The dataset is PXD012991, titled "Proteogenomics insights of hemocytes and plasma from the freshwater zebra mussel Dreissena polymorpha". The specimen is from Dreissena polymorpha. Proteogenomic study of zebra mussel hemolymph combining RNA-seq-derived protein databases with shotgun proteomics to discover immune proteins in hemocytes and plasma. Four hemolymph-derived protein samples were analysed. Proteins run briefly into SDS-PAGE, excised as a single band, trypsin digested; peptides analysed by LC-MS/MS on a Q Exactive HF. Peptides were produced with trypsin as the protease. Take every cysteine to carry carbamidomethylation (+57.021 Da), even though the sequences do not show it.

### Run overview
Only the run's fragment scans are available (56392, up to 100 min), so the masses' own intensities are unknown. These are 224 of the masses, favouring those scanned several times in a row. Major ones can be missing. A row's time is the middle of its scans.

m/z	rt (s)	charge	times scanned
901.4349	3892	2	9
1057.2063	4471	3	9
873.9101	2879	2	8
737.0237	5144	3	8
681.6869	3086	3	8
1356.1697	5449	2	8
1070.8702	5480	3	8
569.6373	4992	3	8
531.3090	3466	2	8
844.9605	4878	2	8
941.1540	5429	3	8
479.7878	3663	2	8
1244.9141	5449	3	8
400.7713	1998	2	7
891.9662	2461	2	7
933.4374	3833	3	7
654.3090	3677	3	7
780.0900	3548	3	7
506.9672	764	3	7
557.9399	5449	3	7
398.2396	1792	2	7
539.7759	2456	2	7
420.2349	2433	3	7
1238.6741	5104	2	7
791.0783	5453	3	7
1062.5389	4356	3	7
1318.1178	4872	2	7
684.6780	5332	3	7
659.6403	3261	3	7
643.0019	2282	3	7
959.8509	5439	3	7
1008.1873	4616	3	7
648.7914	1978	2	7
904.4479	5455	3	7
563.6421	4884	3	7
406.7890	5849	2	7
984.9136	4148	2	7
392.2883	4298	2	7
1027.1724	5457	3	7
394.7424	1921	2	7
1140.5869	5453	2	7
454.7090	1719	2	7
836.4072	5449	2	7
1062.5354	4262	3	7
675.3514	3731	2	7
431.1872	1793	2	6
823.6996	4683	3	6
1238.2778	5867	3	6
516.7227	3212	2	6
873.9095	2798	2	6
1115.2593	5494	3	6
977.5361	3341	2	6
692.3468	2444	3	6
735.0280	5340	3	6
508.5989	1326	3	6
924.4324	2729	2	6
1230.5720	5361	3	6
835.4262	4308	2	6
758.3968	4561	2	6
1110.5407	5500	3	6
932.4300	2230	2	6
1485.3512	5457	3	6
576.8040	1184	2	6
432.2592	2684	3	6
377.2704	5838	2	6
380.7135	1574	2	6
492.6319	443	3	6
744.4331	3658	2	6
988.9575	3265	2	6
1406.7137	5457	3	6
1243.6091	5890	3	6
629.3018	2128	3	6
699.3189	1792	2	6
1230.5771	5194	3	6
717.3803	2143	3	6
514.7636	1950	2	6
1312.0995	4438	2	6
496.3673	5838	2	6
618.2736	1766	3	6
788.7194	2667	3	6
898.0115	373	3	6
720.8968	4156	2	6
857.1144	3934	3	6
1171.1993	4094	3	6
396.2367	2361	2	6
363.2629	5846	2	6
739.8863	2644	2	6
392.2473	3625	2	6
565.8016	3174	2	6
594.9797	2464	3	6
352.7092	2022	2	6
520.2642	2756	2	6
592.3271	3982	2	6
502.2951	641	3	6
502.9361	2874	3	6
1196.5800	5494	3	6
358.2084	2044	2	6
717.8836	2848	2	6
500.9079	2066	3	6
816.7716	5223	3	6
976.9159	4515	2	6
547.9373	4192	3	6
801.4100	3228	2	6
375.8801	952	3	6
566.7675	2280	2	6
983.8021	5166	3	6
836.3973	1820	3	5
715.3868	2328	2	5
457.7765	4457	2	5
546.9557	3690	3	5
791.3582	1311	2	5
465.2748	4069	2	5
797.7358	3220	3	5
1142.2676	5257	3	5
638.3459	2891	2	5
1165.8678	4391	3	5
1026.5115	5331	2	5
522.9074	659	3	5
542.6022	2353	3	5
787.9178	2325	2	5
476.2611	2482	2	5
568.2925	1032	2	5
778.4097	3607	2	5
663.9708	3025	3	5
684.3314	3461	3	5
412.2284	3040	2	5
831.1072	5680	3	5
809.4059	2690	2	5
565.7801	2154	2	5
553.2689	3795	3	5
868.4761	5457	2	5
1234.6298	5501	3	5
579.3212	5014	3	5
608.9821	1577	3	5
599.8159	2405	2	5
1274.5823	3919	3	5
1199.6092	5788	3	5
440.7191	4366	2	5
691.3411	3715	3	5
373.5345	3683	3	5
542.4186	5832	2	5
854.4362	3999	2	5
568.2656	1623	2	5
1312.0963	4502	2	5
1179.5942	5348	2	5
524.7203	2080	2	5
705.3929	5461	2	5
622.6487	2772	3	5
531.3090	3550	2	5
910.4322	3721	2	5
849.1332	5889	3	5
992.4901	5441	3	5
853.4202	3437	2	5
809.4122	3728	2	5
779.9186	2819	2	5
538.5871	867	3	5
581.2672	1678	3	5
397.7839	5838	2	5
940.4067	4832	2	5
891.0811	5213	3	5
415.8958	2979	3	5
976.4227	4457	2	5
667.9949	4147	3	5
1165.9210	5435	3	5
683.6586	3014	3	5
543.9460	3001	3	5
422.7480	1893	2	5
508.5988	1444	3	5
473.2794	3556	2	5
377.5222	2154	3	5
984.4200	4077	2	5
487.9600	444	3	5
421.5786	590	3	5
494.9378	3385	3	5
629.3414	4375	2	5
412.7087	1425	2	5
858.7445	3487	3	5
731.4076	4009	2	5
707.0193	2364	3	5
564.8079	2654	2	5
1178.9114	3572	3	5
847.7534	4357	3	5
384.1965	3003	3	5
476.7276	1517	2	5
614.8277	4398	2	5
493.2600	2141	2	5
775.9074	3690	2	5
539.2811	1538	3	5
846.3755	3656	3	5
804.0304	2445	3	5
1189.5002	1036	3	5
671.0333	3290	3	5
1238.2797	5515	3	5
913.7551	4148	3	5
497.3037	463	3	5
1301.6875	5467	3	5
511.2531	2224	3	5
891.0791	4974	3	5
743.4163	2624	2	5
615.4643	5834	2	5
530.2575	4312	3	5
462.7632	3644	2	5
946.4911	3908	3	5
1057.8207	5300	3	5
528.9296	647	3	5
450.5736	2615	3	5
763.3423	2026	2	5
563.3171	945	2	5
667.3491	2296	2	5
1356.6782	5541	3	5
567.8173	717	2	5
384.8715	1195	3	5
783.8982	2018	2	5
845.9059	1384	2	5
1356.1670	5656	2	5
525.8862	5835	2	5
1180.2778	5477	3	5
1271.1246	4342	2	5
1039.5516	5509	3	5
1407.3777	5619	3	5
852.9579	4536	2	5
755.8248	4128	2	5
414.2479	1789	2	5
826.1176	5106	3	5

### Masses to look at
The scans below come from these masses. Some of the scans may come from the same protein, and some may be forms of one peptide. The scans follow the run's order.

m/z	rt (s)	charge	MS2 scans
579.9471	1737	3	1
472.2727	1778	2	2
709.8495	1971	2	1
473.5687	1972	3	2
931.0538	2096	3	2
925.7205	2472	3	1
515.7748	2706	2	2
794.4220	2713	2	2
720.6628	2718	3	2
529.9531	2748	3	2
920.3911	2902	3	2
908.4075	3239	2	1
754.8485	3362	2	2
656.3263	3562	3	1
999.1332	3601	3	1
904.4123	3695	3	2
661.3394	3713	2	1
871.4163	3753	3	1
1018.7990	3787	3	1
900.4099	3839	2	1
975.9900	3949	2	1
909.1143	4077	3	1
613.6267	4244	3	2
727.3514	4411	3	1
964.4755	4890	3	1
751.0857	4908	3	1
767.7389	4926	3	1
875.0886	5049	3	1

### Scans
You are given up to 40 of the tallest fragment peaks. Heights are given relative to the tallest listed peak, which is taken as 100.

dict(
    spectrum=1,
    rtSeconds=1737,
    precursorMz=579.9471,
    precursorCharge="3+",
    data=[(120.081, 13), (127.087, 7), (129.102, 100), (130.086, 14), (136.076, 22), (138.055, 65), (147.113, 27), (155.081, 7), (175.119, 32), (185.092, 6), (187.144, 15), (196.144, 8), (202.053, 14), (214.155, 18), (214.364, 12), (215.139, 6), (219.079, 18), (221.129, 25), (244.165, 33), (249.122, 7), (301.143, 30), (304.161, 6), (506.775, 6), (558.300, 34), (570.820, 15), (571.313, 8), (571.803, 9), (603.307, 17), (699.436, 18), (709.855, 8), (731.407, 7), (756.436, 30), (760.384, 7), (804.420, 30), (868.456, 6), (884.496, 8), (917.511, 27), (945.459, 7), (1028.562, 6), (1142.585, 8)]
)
Leading candidate: AM[+15.9949]TFENGSQGGERLPK
Certainty: 0.99
From: Uncharacterized protein (DPMN_027131, A0A9D4LUP3)
Fragment annotation: 147.113 y1; 244.165 y2; 756.436 y7; 884.496 y8; 1028.562 y10; 1142.585 y11; 571.803 y11 2+; 709.855 y13 2+; 760.384 y14 2+; 219.079 b2; 129.102 y1-H2O; 130.086 y1-NH3; 155.081 b2-CH4SO; 120.081 Imm-F

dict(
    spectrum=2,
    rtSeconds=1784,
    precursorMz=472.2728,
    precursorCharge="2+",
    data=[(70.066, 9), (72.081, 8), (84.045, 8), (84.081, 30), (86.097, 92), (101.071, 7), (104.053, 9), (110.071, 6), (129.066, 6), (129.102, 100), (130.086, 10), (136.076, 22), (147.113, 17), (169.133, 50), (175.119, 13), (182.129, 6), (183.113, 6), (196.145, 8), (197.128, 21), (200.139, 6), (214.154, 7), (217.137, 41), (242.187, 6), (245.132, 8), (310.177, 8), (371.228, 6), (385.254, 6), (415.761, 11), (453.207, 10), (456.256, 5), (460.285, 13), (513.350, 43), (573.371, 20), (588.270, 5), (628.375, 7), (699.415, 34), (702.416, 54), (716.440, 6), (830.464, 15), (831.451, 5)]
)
Leading candidate: IMADLRPK
Certainty: 0.99
From: Alpha-2-macroglobulin (DPMN_107739, A0A9D4K7I7)
Fragment annotation: 147.113 y1; 513.350 y4; 628.375 y5; 699.415 y6; 245.132 b2; 129.102 y1-H2O; 130.086 y1-NH3; 217.137 a2; 456.256 int(ADLR); 70.066 Imm-P; 84.081 Imm-K-NH3; 86.097 Imm-L/I; 104.053 Imm-M

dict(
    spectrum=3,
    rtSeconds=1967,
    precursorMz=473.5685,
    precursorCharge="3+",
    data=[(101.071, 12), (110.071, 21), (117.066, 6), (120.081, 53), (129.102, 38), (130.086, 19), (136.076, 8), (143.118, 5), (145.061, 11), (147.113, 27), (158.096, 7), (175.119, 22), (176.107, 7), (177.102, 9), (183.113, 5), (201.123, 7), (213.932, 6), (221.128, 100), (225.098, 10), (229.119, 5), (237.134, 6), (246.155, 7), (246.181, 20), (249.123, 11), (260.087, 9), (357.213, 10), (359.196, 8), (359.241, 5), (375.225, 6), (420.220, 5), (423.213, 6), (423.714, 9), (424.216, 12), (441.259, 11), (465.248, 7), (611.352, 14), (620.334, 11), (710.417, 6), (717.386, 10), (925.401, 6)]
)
Leading candidate: TFSGDSNVHVEVK
Certainty: 0.99
From: Alpha-2-macroglobulin (DPMN_107739, A0A9D4K7I7)
Fragment annotation: 147.113 y1; 246.181 y2; 375.225 y3; 611.352 y5; 710.417 y6; 249.123 b2; 129.102 y1-H2O; 130.086 y1-NH3; 357.213 y3-H2O; 221.128 a2; 117.066 int(SG-CO); 145.061 int(SG); 201.123 int(VE-CO); 229.119 int(VE); 237.134 int(VH); 260.087 int(SGD); 465.248 int(VHVE); 110.071 Imm-H; 120.081 Imm-F

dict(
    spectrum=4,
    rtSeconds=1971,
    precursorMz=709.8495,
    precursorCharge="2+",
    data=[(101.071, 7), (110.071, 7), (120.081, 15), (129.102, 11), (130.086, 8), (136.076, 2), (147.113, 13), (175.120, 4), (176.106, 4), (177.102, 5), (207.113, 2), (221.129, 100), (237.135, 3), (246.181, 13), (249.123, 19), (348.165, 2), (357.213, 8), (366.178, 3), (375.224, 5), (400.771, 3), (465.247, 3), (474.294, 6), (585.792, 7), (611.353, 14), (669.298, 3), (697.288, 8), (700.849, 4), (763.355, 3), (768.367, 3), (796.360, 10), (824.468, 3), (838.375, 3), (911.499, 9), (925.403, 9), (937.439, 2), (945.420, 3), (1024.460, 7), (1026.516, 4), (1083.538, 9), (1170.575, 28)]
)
The same neutral mass as scan 3, at another charge and at about the same time. The peaks in common include scan 3's b2, y1, y2, y3 and y5.
Leading candidate: TFSGDSNVHVEVK
Certainty: 0.99
From: Alpha-2-macroglobulin (DPMN_107739, A0A9D4K7I7)
Fragment annotation: 147.113 y1; 246.181 y2; 375.224 y3; 474.294 y4; 611.353 y5; 824.468 y7; 911.499 y8; 1026.516 y9; 1083.538 y10; 1170.575 y11; 585.792 y11 2+; 249.123 b2; 945.420 b9; 129.102 y1-H2O; 130.086 y1-NH3; 357.213 y3-H2O; 221.129 a2; 700.849 precursor-H2O 2+; 237.135 int(VH); 348.165 int(HVE-H2O); 366.178 int(HVE); 465.247 int(VHVE); 110.071 Imm-H; 120.081 Imm-F

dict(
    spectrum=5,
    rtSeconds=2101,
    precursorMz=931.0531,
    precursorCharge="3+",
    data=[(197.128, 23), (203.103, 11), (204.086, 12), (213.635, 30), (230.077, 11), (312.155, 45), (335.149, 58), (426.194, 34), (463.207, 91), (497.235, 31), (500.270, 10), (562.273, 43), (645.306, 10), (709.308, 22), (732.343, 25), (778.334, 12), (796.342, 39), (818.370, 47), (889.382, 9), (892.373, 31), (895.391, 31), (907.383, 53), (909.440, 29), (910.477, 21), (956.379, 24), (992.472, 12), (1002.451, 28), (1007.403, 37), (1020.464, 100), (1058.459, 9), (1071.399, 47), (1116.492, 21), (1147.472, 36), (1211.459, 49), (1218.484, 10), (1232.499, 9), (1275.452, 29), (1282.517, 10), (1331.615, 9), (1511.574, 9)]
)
Leading candidate: TTCGTKEEIPVDNAGM[+15.9949]DCSM[+15.9949]VQCR
Certainty: 0.99
From: Alpha-2-macroglobulin (DPMN_107739, A0A9D4K7I7)
Fragment annotation: 335.149 y2; 463.207 y3; 562.273 y4; 709.308 y5; 796.342 y6; 956.379 y7; 1071.399 y8; 1275.452 y10; 1007.403 y17 2+; 203.103 b2; 778.334 b7; 907.383 b8; 1020.464 b9; 1331.615 b12; 732.343 y6-CH4SO; 892.373 y7-CH4SO; 1211.459 y10-CH4SO; 1511.574 y13-CH4SO; 889.382 b8-H2O; 1002.451 b9-H2O; 992.472 a9; 197.128 int(PV); 230.077 int(DN); 312.155 int(PVD); 426.194 int(PVDN); 497.235 int(PVDNA); 500.270 int(KEEI)

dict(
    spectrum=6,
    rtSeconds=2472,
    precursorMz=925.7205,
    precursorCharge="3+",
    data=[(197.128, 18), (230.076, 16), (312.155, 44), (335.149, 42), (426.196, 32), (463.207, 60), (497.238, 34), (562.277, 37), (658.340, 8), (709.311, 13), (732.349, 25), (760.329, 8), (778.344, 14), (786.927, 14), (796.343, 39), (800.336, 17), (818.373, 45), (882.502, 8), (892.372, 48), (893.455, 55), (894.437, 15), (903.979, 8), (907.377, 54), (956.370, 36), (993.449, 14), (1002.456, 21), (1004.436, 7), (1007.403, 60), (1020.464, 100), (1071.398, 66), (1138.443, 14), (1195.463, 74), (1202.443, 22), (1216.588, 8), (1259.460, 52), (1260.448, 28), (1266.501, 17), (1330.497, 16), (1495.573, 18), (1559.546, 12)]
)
Relative to scan 5, this peptide measures about 16.00 Da lighter. Shared peaks include scan 5's b9, y2, y3, y4, y5, y6, y7 and y8. Shifted by that mass: scan 5's y10 to 1259.460.
Leading candidate: TTCGTKEEIPVDNAGMDCSM[+15.9949]VQCR
Certainty: 0.99
From: Alpha-2-macroglobulin (DPMN_107739, A0A9D4K7I7)
Fragment annotation: 335.149 y2; 463.207 y3; 562.277 y4; 709.311 y5; 796.343 y6; 956.370 y7; 1071.398 y8; 1202.443 y9; 1259.460 y10; 1330.497 y11; 778.344 b7; 907.377 b8; 1020.464 b9; 1216.588 b11; 732.349 y6-CH4SO; 892.372 y7-CH4SO; 1007.403 y8-CH4SO; 1138.443 y9-CH4SO; 1195.463 y10-CH4SO; 1266.501 y11-CH4SO; 1495.573 y13-CH4SO; 760.329 b7-H2O; 1002.456 b9-H2O; 197.128 int(PV); 230.076 int(DN); 312.155 int(PVD); 426.196 int(PVDN); 497.238 int(PVDNA)

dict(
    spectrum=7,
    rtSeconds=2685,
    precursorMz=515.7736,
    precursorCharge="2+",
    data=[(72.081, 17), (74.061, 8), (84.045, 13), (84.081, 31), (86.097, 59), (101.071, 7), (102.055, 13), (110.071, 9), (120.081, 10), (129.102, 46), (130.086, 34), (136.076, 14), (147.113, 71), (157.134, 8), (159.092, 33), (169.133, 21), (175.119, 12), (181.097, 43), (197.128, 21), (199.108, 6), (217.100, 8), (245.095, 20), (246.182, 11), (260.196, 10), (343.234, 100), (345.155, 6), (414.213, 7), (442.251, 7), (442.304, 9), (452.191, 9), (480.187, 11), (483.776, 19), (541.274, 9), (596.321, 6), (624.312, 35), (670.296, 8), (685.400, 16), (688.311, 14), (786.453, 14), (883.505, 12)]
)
Leading candidate: M[+15.9949]PTGWVPVK
Certainty: 0.99
From: Alpha-2-macroglobulin (DPMN_107739, A0A9D4K7I7)
Fragment annotation: 147.113 y1; 246.182 y2; 343.234 y3; 442.304 y4; 685.400 y6; 786.453 y7; 883.505 y8; 442.251 y8 2+; 245.095 b2; 688.311 b6; 129.102 y1-H2O; 130.086 y1-NH3; 181.097 b2-CH4SO; 624.312 b6-CH4SO; 670.296 b6-H2O; 217.100 a2; 483.776 precursor-CH4SO 2+; 169.133 int(VP-CO); 197.128 int(VP); 199.108 int(PT); 345.155 int(TGW); 541.274 int(PTGWV); 72.081 Imm-V; 74.061 Imm-T; 84.081 Imm-K-NH3; 159.092 Imm-W

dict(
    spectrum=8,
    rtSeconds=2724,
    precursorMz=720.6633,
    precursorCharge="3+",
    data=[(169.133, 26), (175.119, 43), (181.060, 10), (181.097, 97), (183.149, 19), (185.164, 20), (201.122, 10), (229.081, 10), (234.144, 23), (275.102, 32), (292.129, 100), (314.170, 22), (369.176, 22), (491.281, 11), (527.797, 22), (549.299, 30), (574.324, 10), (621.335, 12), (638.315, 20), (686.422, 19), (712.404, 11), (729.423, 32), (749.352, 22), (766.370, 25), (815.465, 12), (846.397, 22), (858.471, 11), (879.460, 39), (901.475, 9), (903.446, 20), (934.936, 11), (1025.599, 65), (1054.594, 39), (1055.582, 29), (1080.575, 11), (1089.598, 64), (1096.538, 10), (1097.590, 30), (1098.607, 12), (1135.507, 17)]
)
Leading candidate: YQLGSDCSCPILQM[+15.9949]KESK
Certainty: 0.90
From: Alpha-2-macroglobulin (DPMN_107739, A0A9D4K7I7)
Fragment annotation: 234.144 y2; 491.281 y4; 638.315 y5; 766.370 y6; 879.460 y7; 1089.598 y9; 934.936 y16 2+; 292.129 b2; 749.352 y6-NH3; 815.465 y7-CH4SO; 1025.599 y9-CH4SO; 275.102 b2-NH3

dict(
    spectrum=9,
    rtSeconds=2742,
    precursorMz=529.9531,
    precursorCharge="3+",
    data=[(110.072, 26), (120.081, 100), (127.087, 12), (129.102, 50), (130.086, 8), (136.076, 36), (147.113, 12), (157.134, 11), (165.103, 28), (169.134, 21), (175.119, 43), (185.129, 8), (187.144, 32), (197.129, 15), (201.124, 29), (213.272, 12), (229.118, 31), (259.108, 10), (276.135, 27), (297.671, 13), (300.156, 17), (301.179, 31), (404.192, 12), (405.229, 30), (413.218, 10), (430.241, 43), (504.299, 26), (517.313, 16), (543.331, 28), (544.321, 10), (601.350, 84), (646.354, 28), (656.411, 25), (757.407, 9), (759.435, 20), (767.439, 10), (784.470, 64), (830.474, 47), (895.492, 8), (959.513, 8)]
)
Leading candidate: TLKEAVDETPVVMR
Certainty: 0.90
From: Uncharacterized protein (DPMN_027131, A0A9D4LUP3)
Fragment annotation: 175.119 y1; 405.229 y3; 504.299 y4; 601.350 y5; 301.179 y5 2+; 757.407 b7; 197.129 b2-H2O; 187.144 a2
Probable co-eluting peptide: VEALEASLAR/2 at m/z 529.80, with 229.118 b2; 300.156 b3; 517.313 y5; 646.354 y6; 759.435 y7; 830.474 y8; 959.513 y9

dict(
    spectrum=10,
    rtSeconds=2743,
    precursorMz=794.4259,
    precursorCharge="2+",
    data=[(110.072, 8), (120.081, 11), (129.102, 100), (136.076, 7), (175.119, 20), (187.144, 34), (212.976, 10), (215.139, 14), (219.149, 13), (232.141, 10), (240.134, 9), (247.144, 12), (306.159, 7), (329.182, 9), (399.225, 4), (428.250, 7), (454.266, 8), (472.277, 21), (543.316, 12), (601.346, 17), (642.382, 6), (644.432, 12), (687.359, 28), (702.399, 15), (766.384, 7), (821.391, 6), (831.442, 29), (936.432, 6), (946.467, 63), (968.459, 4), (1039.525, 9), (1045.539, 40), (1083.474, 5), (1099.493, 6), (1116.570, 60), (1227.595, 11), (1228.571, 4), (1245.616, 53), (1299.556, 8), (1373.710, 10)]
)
Leading candidate: TLKEAVDETPVVMR
Certainty: 0.99
From: Uncharacterized protein (DPMN_027131, A0A9D4LUP3)
Fragment annotation: 175.119 y1; 306.159 y2; 601.346 y5; 702.399 y6; 831.442 y7; 946.467 y8; 1045.539 y9; 1116.570 y10; 1245.616 y11; 1373.710 y12; 687.359 y12 2+; 215.139 b2; 472.277 b4; 543.316 b5; 642.382 b6; 1227.595 y11-H2O; 454.266 b4-H2O; 187.144 a2; 329.182 int(KEA); 428.250 int(KEAV)

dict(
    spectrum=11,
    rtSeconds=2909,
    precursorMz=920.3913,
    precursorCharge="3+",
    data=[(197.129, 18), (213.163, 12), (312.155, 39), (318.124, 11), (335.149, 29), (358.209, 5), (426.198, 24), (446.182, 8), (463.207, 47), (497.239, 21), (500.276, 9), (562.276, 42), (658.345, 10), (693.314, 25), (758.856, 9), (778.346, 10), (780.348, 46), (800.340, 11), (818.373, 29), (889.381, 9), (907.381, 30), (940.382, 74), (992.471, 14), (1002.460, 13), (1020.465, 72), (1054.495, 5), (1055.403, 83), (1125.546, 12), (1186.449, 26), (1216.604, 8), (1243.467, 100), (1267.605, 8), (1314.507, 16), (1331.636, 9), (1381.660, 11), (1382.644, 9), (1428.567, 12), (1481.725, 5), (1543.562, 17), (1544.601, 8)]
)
Relative to scan 6, the neutral mass is about 15.99 Da lighter. Shared peaks include that scan's b7, b8, b9, b11, y2, y3 and y4. Moved by the same mass: that scan's y5 to 693.314, y6 to 780.348, y7 to 940.382, y8 to 1055.403, y9 to 1186.449.
Leading candidate: TTCGTKEEIPVDNAGMDCSMVQCR
Certainty: 0.99
From: Alpha-2-macroglobulin (DPMN_107739, A0A9D4K7I7)
Fragment annotation: 335.149 y2; 463.207 y3; 562.276 y4; 693.314 y5; 780.348 y6; 940.382 y7; 1055.403 y8; 1186.449 y9; 1243.467 y10; 1314.507 y11; 1428.567 y12; 1543.562 y13; 778.346 b7; 907.381 b8; 1020.465 b9; 1216.604 b11; 758.856 b14 2+; 318.124 y2-NH3; 446.182 y3-NH3; 889.381 b8-H2O; 1002.460 b9-H2O; 992.471 a9; 197.129 int(PV); 312.155 int(PVD); 426.198 int(PVDN)

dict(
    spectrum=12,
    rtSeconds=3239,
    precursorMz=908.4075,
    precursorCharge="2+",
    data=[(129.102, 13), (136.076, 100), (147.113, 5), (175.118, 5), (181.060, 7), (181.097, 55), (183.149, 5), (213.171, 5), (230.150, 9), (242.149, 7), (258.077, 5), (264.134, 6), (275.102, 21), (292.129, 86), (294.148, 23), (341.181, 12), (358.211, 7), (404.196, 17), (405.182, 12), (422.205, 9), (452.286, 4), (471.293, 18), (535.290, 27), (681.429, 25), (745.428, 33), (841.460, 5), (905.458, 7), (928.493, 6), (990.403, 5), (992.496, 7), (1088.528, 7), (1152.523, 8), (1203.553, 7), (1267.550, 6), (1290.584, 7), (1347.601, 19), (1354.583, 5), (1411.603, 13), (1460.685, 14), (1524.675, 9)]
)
Relative to scan 8, the neutral mass is about 344.17 Da lighter. Shared peaks include scan 8's b2. Moved by the same mass: scan 8's y4 to 147.113 (y1 here), y5 to 294.148 (y2 here), y6 to 422.205 (y3 here), y7 to 535.290 (y4 here), y9 to 745.428 (y6 here).
Leading candidate: YQLGSDCSCPILQM[+15.9949]K
Certainty: 0.99
From: Alpha-2-macroglobulin (DPMN_107739, A0A9D4K7I7)
Fragment annotation: 147.113 y1; 294.148 y2; 422.205 y3; 535.290 y4; 745.428 y6; 905.458 y7; 992.496 y8; 1152.523 y9; 1267.550 y10; 1354.583 y11; 1411.603 y12; 1524.675 y13; 292.129 b2; 129.102 y1-H2O; 230.150 y2-CH4SO; 358.211 y3-CH4SO; 404.196 y3-H2O; 405.182 y3-NH3; 471.293 y4-CH4SO; 681.429 y6-CH4SO; 841.460 y7-CH4SO; 928.493 y8-CH4SO; 1088.528 y9-CH4SO; 1203.553 y10-CH4SO; 1290.584 y11-CH4SO; 1347.601 y12-CH4SO; 1460.685 y13-CH4SO; 275.102 b2-NH3; 264.134 a2; 242.149 int(QL); 452.286 int(PILQ); 136.076 Imm-Y

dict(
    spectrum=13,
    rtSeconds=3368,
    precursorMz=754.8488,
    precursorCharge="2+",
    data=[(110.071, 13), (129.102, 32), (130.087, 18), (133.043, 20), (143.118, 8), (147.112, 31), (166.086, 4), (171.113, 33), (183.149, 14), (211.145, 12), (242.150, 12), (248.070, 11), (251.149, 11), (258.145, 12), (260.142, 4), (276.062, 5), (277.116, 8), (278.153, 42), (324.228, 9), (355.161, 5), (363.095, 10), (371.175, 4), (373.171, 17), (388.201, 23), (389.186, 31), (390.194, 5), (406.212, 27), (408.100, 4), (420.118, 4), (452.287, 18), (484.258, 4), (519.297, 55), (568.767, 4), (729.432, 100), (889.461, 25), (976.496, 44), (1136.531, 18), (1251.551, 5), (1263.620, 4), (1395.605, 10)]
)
Leading candidate: LGSDCSCPILQMK
Certainty: 0.99
From: Alpha-2-macroglobulin (DPMN_107739, A0A9D4K7I7)
Fragment annotation: 147.112 y1; 278.153 y2; 406.212 y3; 519.297 y4; 729.432 y6; 889.461 y7; 976.496 y8; 1136.531 y9; 568.767 y9 2+; 1251.551 y10; 1395.605 y12; 171.113 b2; 258.145 b3; 373.171 b4; 129.102 y1-H2O; 130.087 y1-NH3; 260.142 y2-H2O; 388.201 y3-H2O; 389.186 y3-NH3; 355.161 b4-H2O; 143.118 a2; 183.149 int(PI-CO); 211.145 int(PI); 242.150 int(LQ); 248.070 int(CS); 276.062 int(DC); 324.228 int(PIL); 363.095 int(SDC); 371.175 int(CPI); 408.100 int(CSC); 420.118 int(GSDC); 452.287 int(PILQ); 484.258 int(CPIL); 133.043 Imm-C(cam)

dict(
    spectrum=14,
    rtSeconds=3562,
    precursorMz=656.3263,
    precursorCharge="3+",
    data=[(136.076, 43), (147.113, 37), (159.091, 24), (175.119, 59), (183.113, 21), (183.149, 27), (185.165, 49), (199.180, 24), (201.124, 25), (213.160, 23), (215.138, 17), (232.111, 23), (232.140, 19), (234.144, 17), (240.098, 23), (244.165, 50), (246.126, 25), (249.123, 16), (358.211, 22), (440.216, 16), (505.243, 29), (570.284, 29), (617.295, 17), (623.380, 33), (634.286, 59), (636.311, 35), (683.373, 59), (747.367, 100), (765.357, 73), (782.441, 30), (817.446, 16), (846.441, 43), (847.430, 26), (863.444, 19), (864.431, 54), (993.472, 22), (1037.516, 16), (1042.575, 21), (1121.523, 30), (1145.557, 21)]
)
Leading candidate: KCVTFEVEQVIEM[+15.9949]NPK
Certainty: 0.99
From: Alpha-2-macroglobulin (DPMN_107739, A0A9D4K7I7)
Fragment annotation: 147.113 y1; 244.165 y2; 358.211 y3; 505.243 y4; 634.286 y5; 747.367 y6; 846.441 y7; 636.311 b5; 765.357 b6; 864.431 b7; 993.472 b8; 1121.523 b9; 570.284 y5-CH4SO; 683.373 y6-CH4SO; 782.441 y7-CH4SO; 183.113 int(VT-H2O); 185.165 int(VI-CO); 201.124 int(VT); 213.160 int(VI); 249.123 int(TF)

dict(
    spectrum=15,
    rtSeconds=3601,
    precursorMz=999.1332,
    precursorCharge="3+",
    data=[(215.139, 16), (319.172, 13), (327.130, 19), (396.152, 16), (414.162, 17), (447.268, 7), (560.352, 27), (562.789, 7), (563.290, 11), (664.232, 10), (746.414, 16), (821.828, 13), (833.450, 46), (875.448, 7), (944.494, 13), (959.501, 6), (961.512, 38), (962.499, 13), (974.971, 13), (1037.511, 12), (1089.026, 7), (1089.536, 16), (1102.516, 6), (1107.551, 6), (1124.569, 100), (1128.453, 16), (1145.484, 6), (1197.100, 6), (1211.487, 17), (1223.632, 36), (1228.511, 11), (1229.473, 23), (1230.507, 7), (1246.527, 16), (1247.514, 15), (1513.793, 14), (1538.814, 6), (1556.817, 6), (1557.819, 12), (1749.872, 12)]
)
Leading candidate: QDGGGEHMFSVTPDNSLVYQSADLKGSR
Certainty: 0.90
From: Alpha-2-macroglobulin (DPMN_107739, A0A9D4K7I7)
Fragment annotation: 319.172 y3; 447.268 y4; 560.352 y5; 746.414 y7; 833.450 y8; 961.512 y9; 1124.569 y10; 562.789 y10 2+; 1223.632 y11; 1749.872 y16; 875.448 y16 2+; 1145.484 b11; 1246.527 b12; 944.494 y9-NH3; 1107.551 y10-NH3; 664.232 b7-NH3; 1128.453 b11-NH3; 1228.511 b12-H2O; 1229.473 b12-NH3; 821.828 b16-NH3 2+; 327.130 int(PDN); 414.162 int(PDNS)

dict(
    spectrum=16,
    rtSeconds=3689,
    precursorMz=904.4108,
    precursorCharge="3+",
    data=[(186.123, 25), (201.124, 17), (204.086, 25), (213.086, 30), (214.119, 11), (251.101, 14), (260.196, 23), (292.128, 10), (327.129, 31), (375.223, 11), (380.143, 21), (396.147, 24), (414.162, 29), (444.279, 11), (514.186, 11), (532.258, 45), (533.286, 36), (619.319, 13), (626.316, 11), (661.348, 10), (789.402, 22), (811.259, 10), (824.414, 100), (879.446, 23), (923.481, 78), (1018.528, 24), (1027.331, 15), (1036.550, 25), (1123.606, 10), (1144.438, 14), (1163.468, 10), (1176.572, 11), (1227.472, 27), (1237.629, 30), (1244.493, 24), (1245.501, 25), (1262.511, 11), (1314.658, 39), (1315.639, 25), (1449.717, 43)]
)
Leading candidate: QDGGGEHM[+15.9949]FSVTPDNSLVYQSADLK
Certainty: 0.90
From: Alpha-2-macroglobulin (DPMN_107739, A0A9D4K7I7)
Fragment annotation: 260.196 y2; 375.223 y3; 533.286 y5; 661.348 y6; 824.414 y7; 923.481 y8; 1036.550 y9; 1123.606 y10; 1237.629 y11; 619.319 y11 2+; 1449.717 y13; 1262.511 b12; 811.259 b8-NH3; 1144.438 b11-NH3; 1244.493 b12-H2O; 1245.501 b12-NH3; 201.124 int(VT); 213.086 int(PD); 292.128 int(YQ); 327.129 int(PDN); 414.162 int(PDNS); 626.316 int(PDNSLV)

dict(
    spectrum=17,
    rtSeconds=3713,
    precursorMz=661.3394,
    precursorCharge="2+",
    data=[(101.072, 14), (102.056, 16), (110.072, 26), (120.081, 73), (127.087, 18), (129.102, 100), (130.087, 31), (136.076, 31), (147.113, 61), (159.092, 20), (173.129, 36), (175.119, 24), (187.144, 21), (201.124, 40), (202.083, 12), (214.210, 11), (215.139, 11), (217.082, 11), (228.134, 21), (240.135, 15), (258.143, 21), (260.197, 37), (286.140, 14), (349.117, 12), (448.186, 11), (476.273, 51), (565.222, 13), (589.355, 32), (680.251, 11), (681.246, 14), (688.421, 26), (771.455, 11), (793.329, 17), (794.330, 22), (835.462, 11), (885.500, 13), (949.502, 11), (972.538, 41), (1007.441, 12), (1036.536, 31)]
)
Leading candidate: DGISNM[+15.9949]VISEIK
Certainty: 0.99
From: Alpha-2-macroglobulin (DPMN_107739, A0A9D4K7I7)
Fragment annotation: 147.113 y1; 260.197 y2; 476.273 y4; 589.355 y5; 688.421 y6; 835.462 y7; 949.502 y8; 1036.536 y9; 286.140 b3; 129.102 y1-H2O; 130.087 y1-NH3; 885.500 y8-CH4SO; 972.538 y9-CH4SO; 258.143 a3; 349.117 int(SNM[+15.9949]); 448.186 int(SNM[+15.9949]V); 102.056 Imm-E

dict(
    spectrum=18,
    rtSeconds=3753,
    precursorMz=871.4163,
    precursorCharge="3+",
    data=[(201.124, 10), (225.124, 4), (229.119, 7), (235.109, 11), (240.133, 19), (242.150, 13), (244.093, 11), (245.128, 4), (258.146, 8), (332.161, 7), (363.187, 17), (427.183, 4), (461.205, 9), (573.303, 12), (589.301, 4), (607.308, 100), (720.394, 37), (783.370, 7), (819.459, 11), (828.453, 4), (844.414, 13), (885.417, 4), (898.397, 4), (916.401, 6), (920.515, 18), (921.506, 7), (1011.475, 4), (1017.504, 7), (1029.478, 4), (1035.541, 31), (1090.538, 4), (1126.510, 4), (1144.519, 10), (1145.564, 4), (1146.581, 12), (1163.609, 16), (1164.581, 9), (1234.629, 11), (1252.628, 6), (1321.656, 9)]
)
Leading candidate: EKGDNKEDIDFSAQDTVLPFSEK
Certainty: 0.99
From: Alpha-2-macroglobulin (DPMN_107739, A0A9D4K7I7)
Fragment annotation: 363.187 y3; 607.308 y5; 720.394 y6; 819.459 y7; 920.515 y8; 1035.541 y9; 1163.609 y10; 1234.629 y11; 1321.656 y12; 258.146 b2; 916.401 b8; 1029.478 b9; 1144.519 b10; 589.301 y5-H2O; 1145.564 y10-H2O; 1146.581 y10-NH3; 573.303 y10-H2O 2+; 240.133 b2-H2O; 783.370 b7-H2O; 898.397 b8-H2O; 1011.475 b9-H2O; 1126.510 b10-H2O; 201.124 int(TV); 229.119 int(DI); 235.109 int(FS); 244.093 int(QD); 245.128 int(PF); 332.161 int(PFS); 461.205 int(PFSE)

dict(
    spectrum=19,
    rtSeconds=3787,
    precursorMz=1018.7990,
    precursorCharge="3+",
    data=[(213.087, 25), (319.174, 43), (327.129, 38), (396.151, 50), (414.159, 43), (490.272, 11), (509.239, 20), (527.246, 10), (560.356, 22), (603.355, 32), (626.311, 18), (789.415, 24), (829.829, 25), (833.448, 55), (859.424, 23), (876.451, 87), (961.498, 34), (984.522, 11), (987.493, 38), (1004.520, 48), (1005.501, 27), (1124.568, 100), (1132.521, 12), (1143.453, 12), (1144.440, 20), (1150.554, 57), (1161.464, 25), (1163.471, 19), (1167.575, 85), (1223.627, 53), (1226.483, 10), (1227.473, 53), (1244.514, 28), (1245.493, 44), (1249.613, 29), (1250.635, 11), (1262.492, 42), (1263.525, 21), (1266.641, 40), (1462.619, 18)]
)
Leading candidate: QDGGGEHM[+15.9949]FSVTPDNSLVYQSADLK[+43.0058]GSR
Certainty: 0.40
Other possibilities: none of these (prob. 0.60)
From: Alpha-2-macroglobulin (DPMN_107739, A0A9D4K7I7), if the peptide is right
Fragment annotation: 319.174 y3; 490.272 y4; 603.355 y5; 789.415 y7; 876.451 y8; 1004.520 y9; 1167.575 y10; 1266.641 y11; 1161.464 b11; 1262.492 b12; 859.424 y8-NH3; 987.493 y9-NH3; 1150.554 y10-NH3; 1249.613 y11-NH3; 1143.453 b11-H2O; 1144.440 b11-NH3; 1244.514 b12-H2O; 1245.493 b12-NH3; 829.829 b16-NH3 2+; 213.087 int(PD); 327.129 int(PDN); 414.159 int(PDNS); 527.246 int(PDNSL); 626.311 int(PDNSLV)

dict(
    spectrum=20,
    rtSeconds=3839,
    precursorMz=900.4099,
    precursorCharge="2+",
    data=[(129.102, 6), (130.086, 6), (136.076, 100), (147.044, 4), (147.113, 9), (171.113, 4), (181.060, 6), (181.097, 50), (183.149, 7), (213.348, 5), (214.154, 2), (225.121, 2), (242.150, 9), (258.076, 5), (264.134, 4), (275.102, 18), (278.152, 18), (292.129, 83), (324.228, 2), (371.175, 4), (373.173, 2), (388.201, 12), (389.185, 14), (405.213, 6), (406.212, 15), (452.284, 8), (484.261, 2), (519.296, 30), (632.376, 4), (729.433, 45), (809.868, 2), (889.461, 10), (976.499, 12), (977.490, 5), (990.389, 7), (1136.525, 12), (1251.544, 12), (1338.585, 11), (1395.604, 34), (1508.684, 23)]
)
Against scan 12, the neutral mass is about 16.00 Da lighter. Recurring here: scan 12's b2 and y1. Shifted by that mass: scan 12's y2 to 278.152, y3 to 406.212, y4 to 519.296, y6 to 729.433, y7 to 889.461.
Leading candidate: YQLGSDCSCPILQMK
Certainty: 0.99
From: Alpha-2-macroglobulin (DPMN_107739, A0A9D4K7I7)
Fragment annotation: 147.113 y1; 278.152 y2; 406.212 y3; 519.296 y4; 632.376 y5; 729.433 y6; 889.461 y7; 976.499 y8; 1136.525 y9; 1251.544 y10; 1338.585 y11; 1395.604 y12; 1508.684 y13; 292.129 b2; 405.213 b3; 129.102 y1-H2O; 130.086 y1-NH3; 388.201 y3-H2O; 389.185 y3-NH3; 809.868 y14-H2O 2+; 275.102 b2-NH3; 264.134 a2; 171.113 int(LG); 214.154 int(QL-CO); 242.150 int(QL); 324.228 int(PIL); 371.175 int(CPI); 373.173 int(LGSD); 452.284 int(PILQ); 484.261 int(CPIL); 136.076 Imm-Y

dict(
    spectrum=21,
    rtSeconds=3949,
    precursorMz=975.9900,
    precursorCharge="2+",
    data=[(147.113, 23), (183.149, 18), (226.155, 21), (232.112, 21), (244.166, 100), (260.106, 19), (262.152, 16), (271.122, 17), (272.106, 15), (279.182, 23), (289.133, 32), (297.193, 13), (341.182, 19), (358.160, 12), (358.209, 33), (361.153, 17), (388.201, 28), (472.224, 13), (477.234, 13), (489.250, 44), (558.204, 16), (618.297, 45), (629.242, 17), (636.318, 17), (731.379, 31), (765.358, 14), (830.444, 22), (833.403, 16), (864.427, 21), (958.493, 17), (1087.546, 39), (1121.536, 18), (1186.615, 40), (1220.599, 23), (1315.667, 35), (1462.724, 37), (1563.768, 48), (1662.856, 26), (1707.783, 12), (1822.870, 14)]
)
Against scan 14, this peptide measures about 15.99 Da lighter. Shared peaks include scan 14's b5, b6, b7, b9, y1, y2 and y3. Moved by the same mass: scan 14's y5 to 618.297, y6 to 731.379, y7 to 830.444.
Leading candidate: KCVTFEVEQVIEMNPK
Certainty: 0.99
From: Alpha-2-macroglobulin (DPMN_107739, A0A9D4K7I7)
Fragment annotation: 147.113 y1; 244.166 y2; 358.209 y3; 618.297 y5; 731.379 y6; 830.444 y7; 1087.546 y9; 1186.615 y10; 1315.667 y11; 1563.768 y13; 1662.856 y14; 1822.870 y15; 289.133 b2; 388.201 b3; 489.250 b4; 636.318 b5; 765.358 b6; 864.427 b7; 1121.536 b9; 1220.599 b10; 1462.724 b12; 226.155 y2-H2O; 341.182 y3-NH3; 271.122 b2-H2O; 272.106 b2-NH3; 472.224 b4-NH3; 232.112 int(CV-CO); 260.106 int(CV); 358.160 int(EVE); 361.153 int(CVT); 477.234 int(VTFE)

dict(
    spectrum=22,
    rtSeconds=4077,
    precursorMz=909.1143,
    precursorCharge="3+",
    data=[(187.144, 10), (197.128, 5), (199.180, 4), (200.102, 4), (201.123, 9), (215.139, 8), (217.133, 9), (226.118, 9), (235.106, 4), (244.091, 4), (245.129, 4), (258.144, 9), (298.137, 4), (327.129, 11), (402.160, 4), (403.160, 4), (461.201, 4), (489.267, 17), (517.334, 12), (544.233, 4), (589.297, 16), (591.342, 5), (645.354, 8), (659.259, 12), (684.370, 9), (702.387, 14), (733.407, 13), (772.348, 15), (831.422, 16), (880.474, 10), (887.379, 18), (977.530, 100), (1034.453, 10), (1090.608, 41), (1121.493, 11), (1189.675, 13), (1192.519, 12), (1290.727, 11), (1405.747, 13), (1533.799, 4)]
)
Leading candidate: GDNKEDIDFSAQDTVLPFSEKLEK
Certainty: 0.99
From: Alpha-2-macroglobulin (DPMN_107739, A0A9D4K7I7)
Fragment annotation: 517.334 y4; 733.407 y6; 880.474 y7; 977.530 y8; 489.267 y8 2+; 1090.608 y9; 1189.675 y10; 1290.727 y11; 1405.747 y12; 1533.799 y13; 544.233 b5; 659.259 b6; 772.348 b7; 887.379 b8; 1034.453 b9; 1121.493 b10; 1192.519 b11; 258.144 y2-H2O; 200.102 int(AQ); 201.123 int(TV); 217.133 int(PF-CO); 235.106 int(FS); 244.091 int(QD); 245.129 int(PF); 402.160 int(SAQD); 461.201 int(PFSE); 589.297 int(PFSEK)

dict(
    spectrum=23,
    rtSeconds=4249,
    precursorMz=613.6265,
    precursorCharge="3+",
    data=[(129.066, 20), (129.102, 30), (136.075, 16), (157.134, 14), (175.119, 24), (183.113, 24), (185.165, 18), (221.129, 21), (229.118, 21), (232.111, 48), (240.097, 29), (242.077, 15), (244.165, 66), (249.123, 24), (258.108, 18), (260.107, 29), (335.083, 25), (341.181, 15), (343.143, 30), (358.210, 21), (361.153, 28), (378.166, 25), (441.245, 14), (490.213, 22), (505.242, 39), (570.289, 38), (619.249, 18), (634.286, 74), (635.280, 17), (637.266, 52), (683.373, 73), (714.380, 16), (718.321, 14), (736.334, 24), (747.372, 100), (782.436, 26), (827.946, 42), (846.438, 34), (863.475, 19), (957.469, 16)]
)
Against scan 14, the neutral mass is about 128.10 Da lighter. Recurring here: that scan's y2, y3, y4, y5, y6 and y7. Shifted by that mass: scan 14's b6 to 637.266 (b5 here), b7 to 736.334 (b6 here).
Leading candidate: CVTFEVEQVIEM[+15.9949]NPK
Certainty: 0.99
From: Alpha-2-macroglobulin (DPMN_107739, A0A9D4K7I7)
Fragment annotation: 244.165 y2; 358.210 y3; 505.242 y4; 634.286 y5; 747.372 y6; 846.438 y7; 260.107 b2; 361.153 b3; 637.266 b5; 736.334 b6; 129.102 y1-H2O; 341.181 y3-NH3; 441.245 y4-CH4SO; 570.289 y5-CH4SO; 683.373 y6-CH4SO; 782.436 y7-CH4SO; 957.469 y8-NH3; 343.143 b3-H2O; 490.213 b4-H2O; 619.249 b5-H2O; 718.321 b6-H2O; 232.111 a2; 221.129 int(TF-CO); 229.118 int(EV); 240.097 int(EQ-H2O); 249.123 int(TF); 258.108 int(EQ); 378.166 int(TFE)

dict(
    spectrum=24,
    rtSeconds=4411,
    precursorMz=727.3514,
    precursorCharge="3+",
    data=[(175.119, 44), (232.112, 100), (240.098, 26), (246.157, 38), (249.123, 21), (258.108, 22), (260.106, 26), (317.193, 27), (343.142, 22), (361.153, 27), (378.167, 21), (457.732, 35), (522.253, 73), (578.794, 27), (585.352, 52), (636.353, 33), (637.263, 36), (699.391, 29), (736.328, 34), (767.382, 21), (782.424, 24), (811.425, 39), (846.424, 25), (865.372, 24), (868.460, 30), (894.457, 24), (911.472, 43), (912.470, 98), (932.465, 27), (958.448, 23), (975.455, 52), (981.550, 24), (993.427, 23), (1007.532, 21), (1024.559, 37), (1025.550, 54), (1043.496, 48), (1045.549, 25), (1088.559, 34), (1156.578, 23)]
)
Against scan 23, the neutral mass is about 341.17 Da heavier. Recurring here: that scan's b2, b3, b5 and b6. Shifted by that mass: that scan's y2 to 585.352 (y5 here), y3 to 699.391 (y6 here), y4 to 846.424 (y7 here), y5 to 975.455 (y8 here), y6 to 1088.559 (y9 here).
Leading candidate: CVTFEVEQVIEM[+15.9949]NPK[+43.0058]AAR
Certainty: 0.90
From: Alpha-2-macroglobulin (DPMN_107739, A0A9D4K7I7)
Fragment annotation: 175.119 y1; 246.157 y2; 317.193 y3; 585.352 y5; 699.391 y6; 846.424 y7; 975.455 y8; 1088.559 y9; 260.106 b2; 361.153 b3; 637.263 b5; 736.328 b6; 865.372 b7; 993.427 b8; 782.424 y7-CH4SO; 911.472 y8-CH4SO; 958.448 y8-NH3; 1024.559 y9-CH4SO; 343.142 b3-H2O; 232.112 a2; 240.098 int(EQ-H2O); 249.123 int(TF); 258.108 int(EQ); 378.167 int(TFE)

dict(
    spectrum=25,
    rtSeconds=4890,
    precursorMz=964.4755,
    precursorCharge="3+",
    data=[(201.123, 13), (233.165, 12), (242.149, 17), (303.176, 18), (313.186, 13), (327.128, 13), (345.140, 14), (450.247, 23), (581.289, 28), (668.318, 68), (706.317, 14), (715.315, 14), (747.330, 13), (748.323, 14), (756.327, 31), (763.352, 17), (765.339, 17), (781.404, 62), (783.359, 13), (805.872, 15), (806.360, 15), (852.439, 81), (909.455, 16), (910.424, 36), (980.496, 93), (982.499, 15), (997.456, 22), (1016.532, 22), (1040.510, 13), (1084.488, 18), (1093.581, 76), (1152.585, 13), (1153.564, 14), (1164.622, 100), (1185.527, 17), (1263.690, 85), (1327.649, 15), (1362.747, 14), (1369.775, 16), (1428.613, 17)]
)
Leading candidate: QRNSYGGFSSTQDTVVALQALSMFGAR
Certainty: 0.95
From: Alpha-2-macroglobulin (DPMN_107739, A0A9D4K7I7)
Fragment annotation: 303.176 y3; 450.247 y4; 581.289 y5; 668.318 y6; 781.404 y7; 852.439 y8; 980.496 y9; 1093.581 y10; 1164.622 y11; 1263.690 y12; 1362.747 y13; 706.317 b6; 763.352 b7; 910.424 b8; 997.456 b9; 1084.488 b10; 1185.527 b11; 1428.613 b13; 765.339 b14 2+; 982.499 y19-H2O 2+; 756.327 b14-H2O 2+; 805.872 b15-H2O 2+; 806.360 b15-NH3 2+; 201.123 int(TV); 242.149 int(LQ); 313.186 int(ALQ); 327.128 int(TQD-H2O); 345.140 int(TQD)

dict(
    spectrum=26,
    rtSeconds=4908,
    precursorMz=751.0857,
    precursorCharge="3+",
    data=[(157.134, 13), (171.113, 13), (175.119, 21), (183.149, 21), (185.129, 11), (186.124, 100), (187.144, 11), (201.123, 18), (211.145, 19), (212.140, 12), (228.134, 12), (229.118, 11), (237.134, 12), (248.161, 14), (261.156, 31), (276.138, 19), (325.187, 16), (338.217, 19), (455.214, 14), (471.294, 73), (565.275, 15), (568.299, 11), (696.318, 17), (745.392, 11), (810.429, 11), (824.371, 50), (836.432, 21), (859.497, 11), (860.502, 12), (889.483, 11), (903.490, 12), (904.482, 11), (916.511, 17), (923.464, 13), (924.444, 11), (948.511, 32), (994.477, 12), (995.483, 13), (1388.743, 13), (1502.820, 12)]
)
Leading candidate: GLGKPLEDILKEVHDVIM[+15.9949]KT
Certainty: 0.90
From: Uncharacterized protein (DPMN_027131, A0A9D4LUP3)
Fragment annotation: 248.161 y2; 948.511 y16 2+; 171.113 b2; 228.134 b3; 810.429 b8; 916.511 y16-CH4SO 2+; 338.217 b4-H2O

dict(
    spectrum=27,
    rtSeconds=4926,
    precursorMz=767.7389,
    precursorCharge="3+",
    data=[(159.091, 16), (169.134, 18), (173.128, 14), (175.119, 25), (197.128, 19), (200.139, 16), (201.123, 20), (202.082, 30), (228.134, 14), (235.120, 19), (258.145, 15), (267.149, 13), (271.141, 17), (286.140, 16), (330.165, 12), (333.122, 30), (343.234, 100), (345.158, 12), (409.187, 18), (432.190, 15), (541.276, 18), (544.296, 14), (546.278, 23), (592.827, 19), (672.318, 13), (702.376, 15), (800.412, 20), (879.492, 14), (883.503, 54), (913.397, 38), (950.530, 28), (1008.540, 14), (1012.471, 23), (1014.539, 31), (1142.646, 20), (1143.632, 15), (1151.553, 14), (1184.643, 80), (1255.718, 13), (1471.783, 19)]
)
Leading candidate: DGISNMVISEIKMPTGWVPVK
Certainty: 0.90
From: Alpha-2-macroglobulin (DPMN_107739, A0A9D4K7I7)
Fragment annotation: 343.234 y3; 883.503 y8; 1014.539 y9; 1142.646 y10; 1255.718 y11; 1471.783 y13; 1008.540 y18 2+; 286.140 b3; 258.145 a3; 330.165 int(ISE); 333.122 int(SNM); 345.158 int(NMV); 432.190 int(SNMV); 541.276 int(PTGWV); 159.091 Imm-W

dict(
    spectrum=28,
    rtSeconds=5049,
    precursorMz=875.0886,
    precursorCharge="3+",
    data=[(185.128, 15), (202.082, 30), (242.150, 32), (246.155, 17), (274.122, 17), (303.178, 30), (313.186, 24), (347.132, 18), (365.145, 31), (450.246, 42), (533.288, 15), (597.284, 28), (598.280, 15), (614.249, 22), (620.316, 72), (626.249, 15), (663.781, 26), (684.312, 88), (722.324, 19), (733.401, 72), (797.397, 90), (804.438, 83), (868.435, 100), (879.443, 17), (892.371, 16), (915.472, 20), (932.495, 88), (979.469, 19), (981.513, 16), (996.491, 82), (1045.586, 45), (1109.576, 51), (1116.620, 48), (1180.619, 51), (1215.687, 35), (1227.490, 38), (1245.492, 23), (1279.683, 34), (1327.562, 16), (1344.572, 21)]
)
Leading candidate: NSYGGFSSTQDTVVALQALSM[+15.9949]FGAR
Certainty: 0.99
From: Alpha-2-macroglobulin (DPMN_107739, A0A9D4K7I7)
Fragment annotation: 246.155 y2; 303.178 y3; 450.246 y4; 597.284 y5; 684.312 y6; 797.397 y7; 868.435 y8; 996.491 y9; 1109.576 y10; 1180.619 y11; 1279.683 y12; 202.082 b2; 365.145 b3; 1245.492 b12; 1344.572 b13; 620.316 y6-CH4SO; 733.401 y7-CH4SO; 804.438 y8-CH4SO; 932.495 y9-CH4SO; 979.469 y9-NH3; 1116.620 y11-CH4SO; 1215.687 y12-CH4SO; 347.132 b3-H2O; 1227.490 b12-H2O; 185.128 int(AL); 242.150 int(LQ); 313.186 int(ALQ)

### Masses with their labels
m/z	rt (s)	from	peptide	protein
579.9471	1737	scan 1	AM[+15.9949]TFENGSQGGERLPK	Uncharacterized protein (A0A9D4LUP3)
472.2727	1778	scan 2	IMADLRPK	Alpha-2-macroglobulin (A0A9D4K7I7)
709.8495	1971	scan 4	TFSGDSNVHVEVK	Alpha-2-macroglobulin (A0A9D4K7I7)
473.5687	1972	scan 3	TFSGDSNVHVEVK	Alpha-2-macroglobulin (A0A9D4K7I7)
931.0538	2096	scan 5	TTCGTKEEIPVDNAGM[+15.9949]DCSM[+15.9949]VQCR	Alpha-2-macroglobulin (A0A9D4K7I7)
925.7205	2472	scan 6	TTCGTKEEIPVDNAGMDCSM[+15.9949]VQCR	Alpha-2-macroglobulin (A0A9D4K7I7)
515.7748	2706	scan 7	M[+15.9949]PTGWVPVK	Alpha-2-macroglobulin (A0A9D4K7I7)
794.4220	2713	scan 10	TLKEAVDETPVVMR	Uncharacterized protein (A0A9D4LUP3)
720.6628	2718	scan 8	YQLGSDCSCPILQM[+15.9949]KESK	Alpha-2-macroglobulin (A0A9D4K7I7)
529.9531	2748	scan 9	TLKEAVDETPVVMR	Uncharacterized protein (A0A9D4LUP3)
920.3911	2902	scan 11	TTCGTKEEIPVDNAGMDCSMVQCR	Alpha-2-macroglobulin (A0A9D4K7I7)
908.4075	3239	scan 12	YQLGSDCSCPILQM[+15.9949]K	Alpha-2-macroglobulin (A0A9D4K7I7)
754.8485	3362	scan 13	LGSDCSCPILQMK	Alpha-2-macroglobulin (A0A9D4K7I7)
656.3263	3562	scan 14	KCVTFEVEQVIEM[+15.9949]NPK	Alpha-2-macroglobulin (A0A9D4K7I7)
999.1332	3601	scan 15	QDGGGEHMFSVTPDNSLVYQSADLKGSR	Alpha-2-macroglobulin (A0A9D4K7I7)
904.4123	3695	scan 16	QDGGGEHM[+15.9949]FSVTPDNSLVYQSADLK	Alpha-2-macroglobulin (A0A9D4K7I7)
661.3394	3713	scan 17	DGISNM[+15.9949]VISEIK	Alpha-2-macroglobulin (A0A9D4K7I7)
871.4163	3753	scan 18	EKGDNKEDIDFSAQDTVLPFSEK	Alpha-2-macroglobulin (A0A9D4K7I7)
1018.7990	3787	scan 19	QDGGGEHM[+15.9949]FSVTPDNSLVYQSADLK[+43.0058]GSR (only a guess)	Alpha-2-macroglobulin (A0A9D4K7I7), if the peptide is right
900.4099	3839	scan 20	YQLGSDCSCPILQMK	Alpha-2-macroglobulin (A0A9D4K7I7)
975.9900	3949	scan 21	KCVTFEVEQVIEMNPK	Alpha-2-macroglobulin (A0A9D4K7I7)
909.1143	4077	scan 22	GDNKEDIDFSAQDTVLPFSEKLEK	Alpha-2-macroglobulin (A0A9D4K7I7)
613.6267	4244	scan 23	CVTFEVEQVIEM[+15.9949]NPK	Alpha-2-macroglobulin (A0A9D4K7I7)
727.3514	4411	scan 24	CVTFEVEQVIEM[+15.9949]NPK[+43.0058]AAR	Alpha-2-macroglobulin (A0A9D4K7I7)
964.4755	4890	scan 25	QRNSYGGFSSTQDTVVALQALSMFGAR	Alpha-2-macroglobulin (A0A9D4K7I7)
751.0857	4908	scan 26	GLGKPLEDILKEVHDVIM[+15.9949]KT	Uncharacterized protein (A0A9D4LUP3)
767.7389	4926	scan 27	DGISNMVISEIKMPTGWVPVK	Alpha-2-macroglobulin (A0A9D4K7I7)
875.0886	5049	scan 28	NSYGGFSSTQDTVVALQALSM[+15.9949]FGAR	Alpha-2-macroglobulin (A0A9D4K7I7)

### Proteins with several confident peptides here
- Scans 1, 9, 10 and 26: 3 peptides of Uncharacterized protein (DPMN_027131, A0A9D4LUP3). These scans cover residues 50-63, 108-123 and 234-253 of its 253 residues.
- Scans 2, 3, 4, 5, 6, 7, 8, 11, 12, 13, 14, 15, 16, 17, 18, 20, 21, 22, 23, 24, 25, 27 and 28: 18 peptides of Alpha-2-macroglobulin (DPMN_107739, A0A9D4K7I7). These scans cover residues 1380-1447, 1509-1529, 1563-1581, 1602-1625, 1679-1686, 1697-1714 and 1720-1745 of its 1786 residues. Scan 19 may belong here too.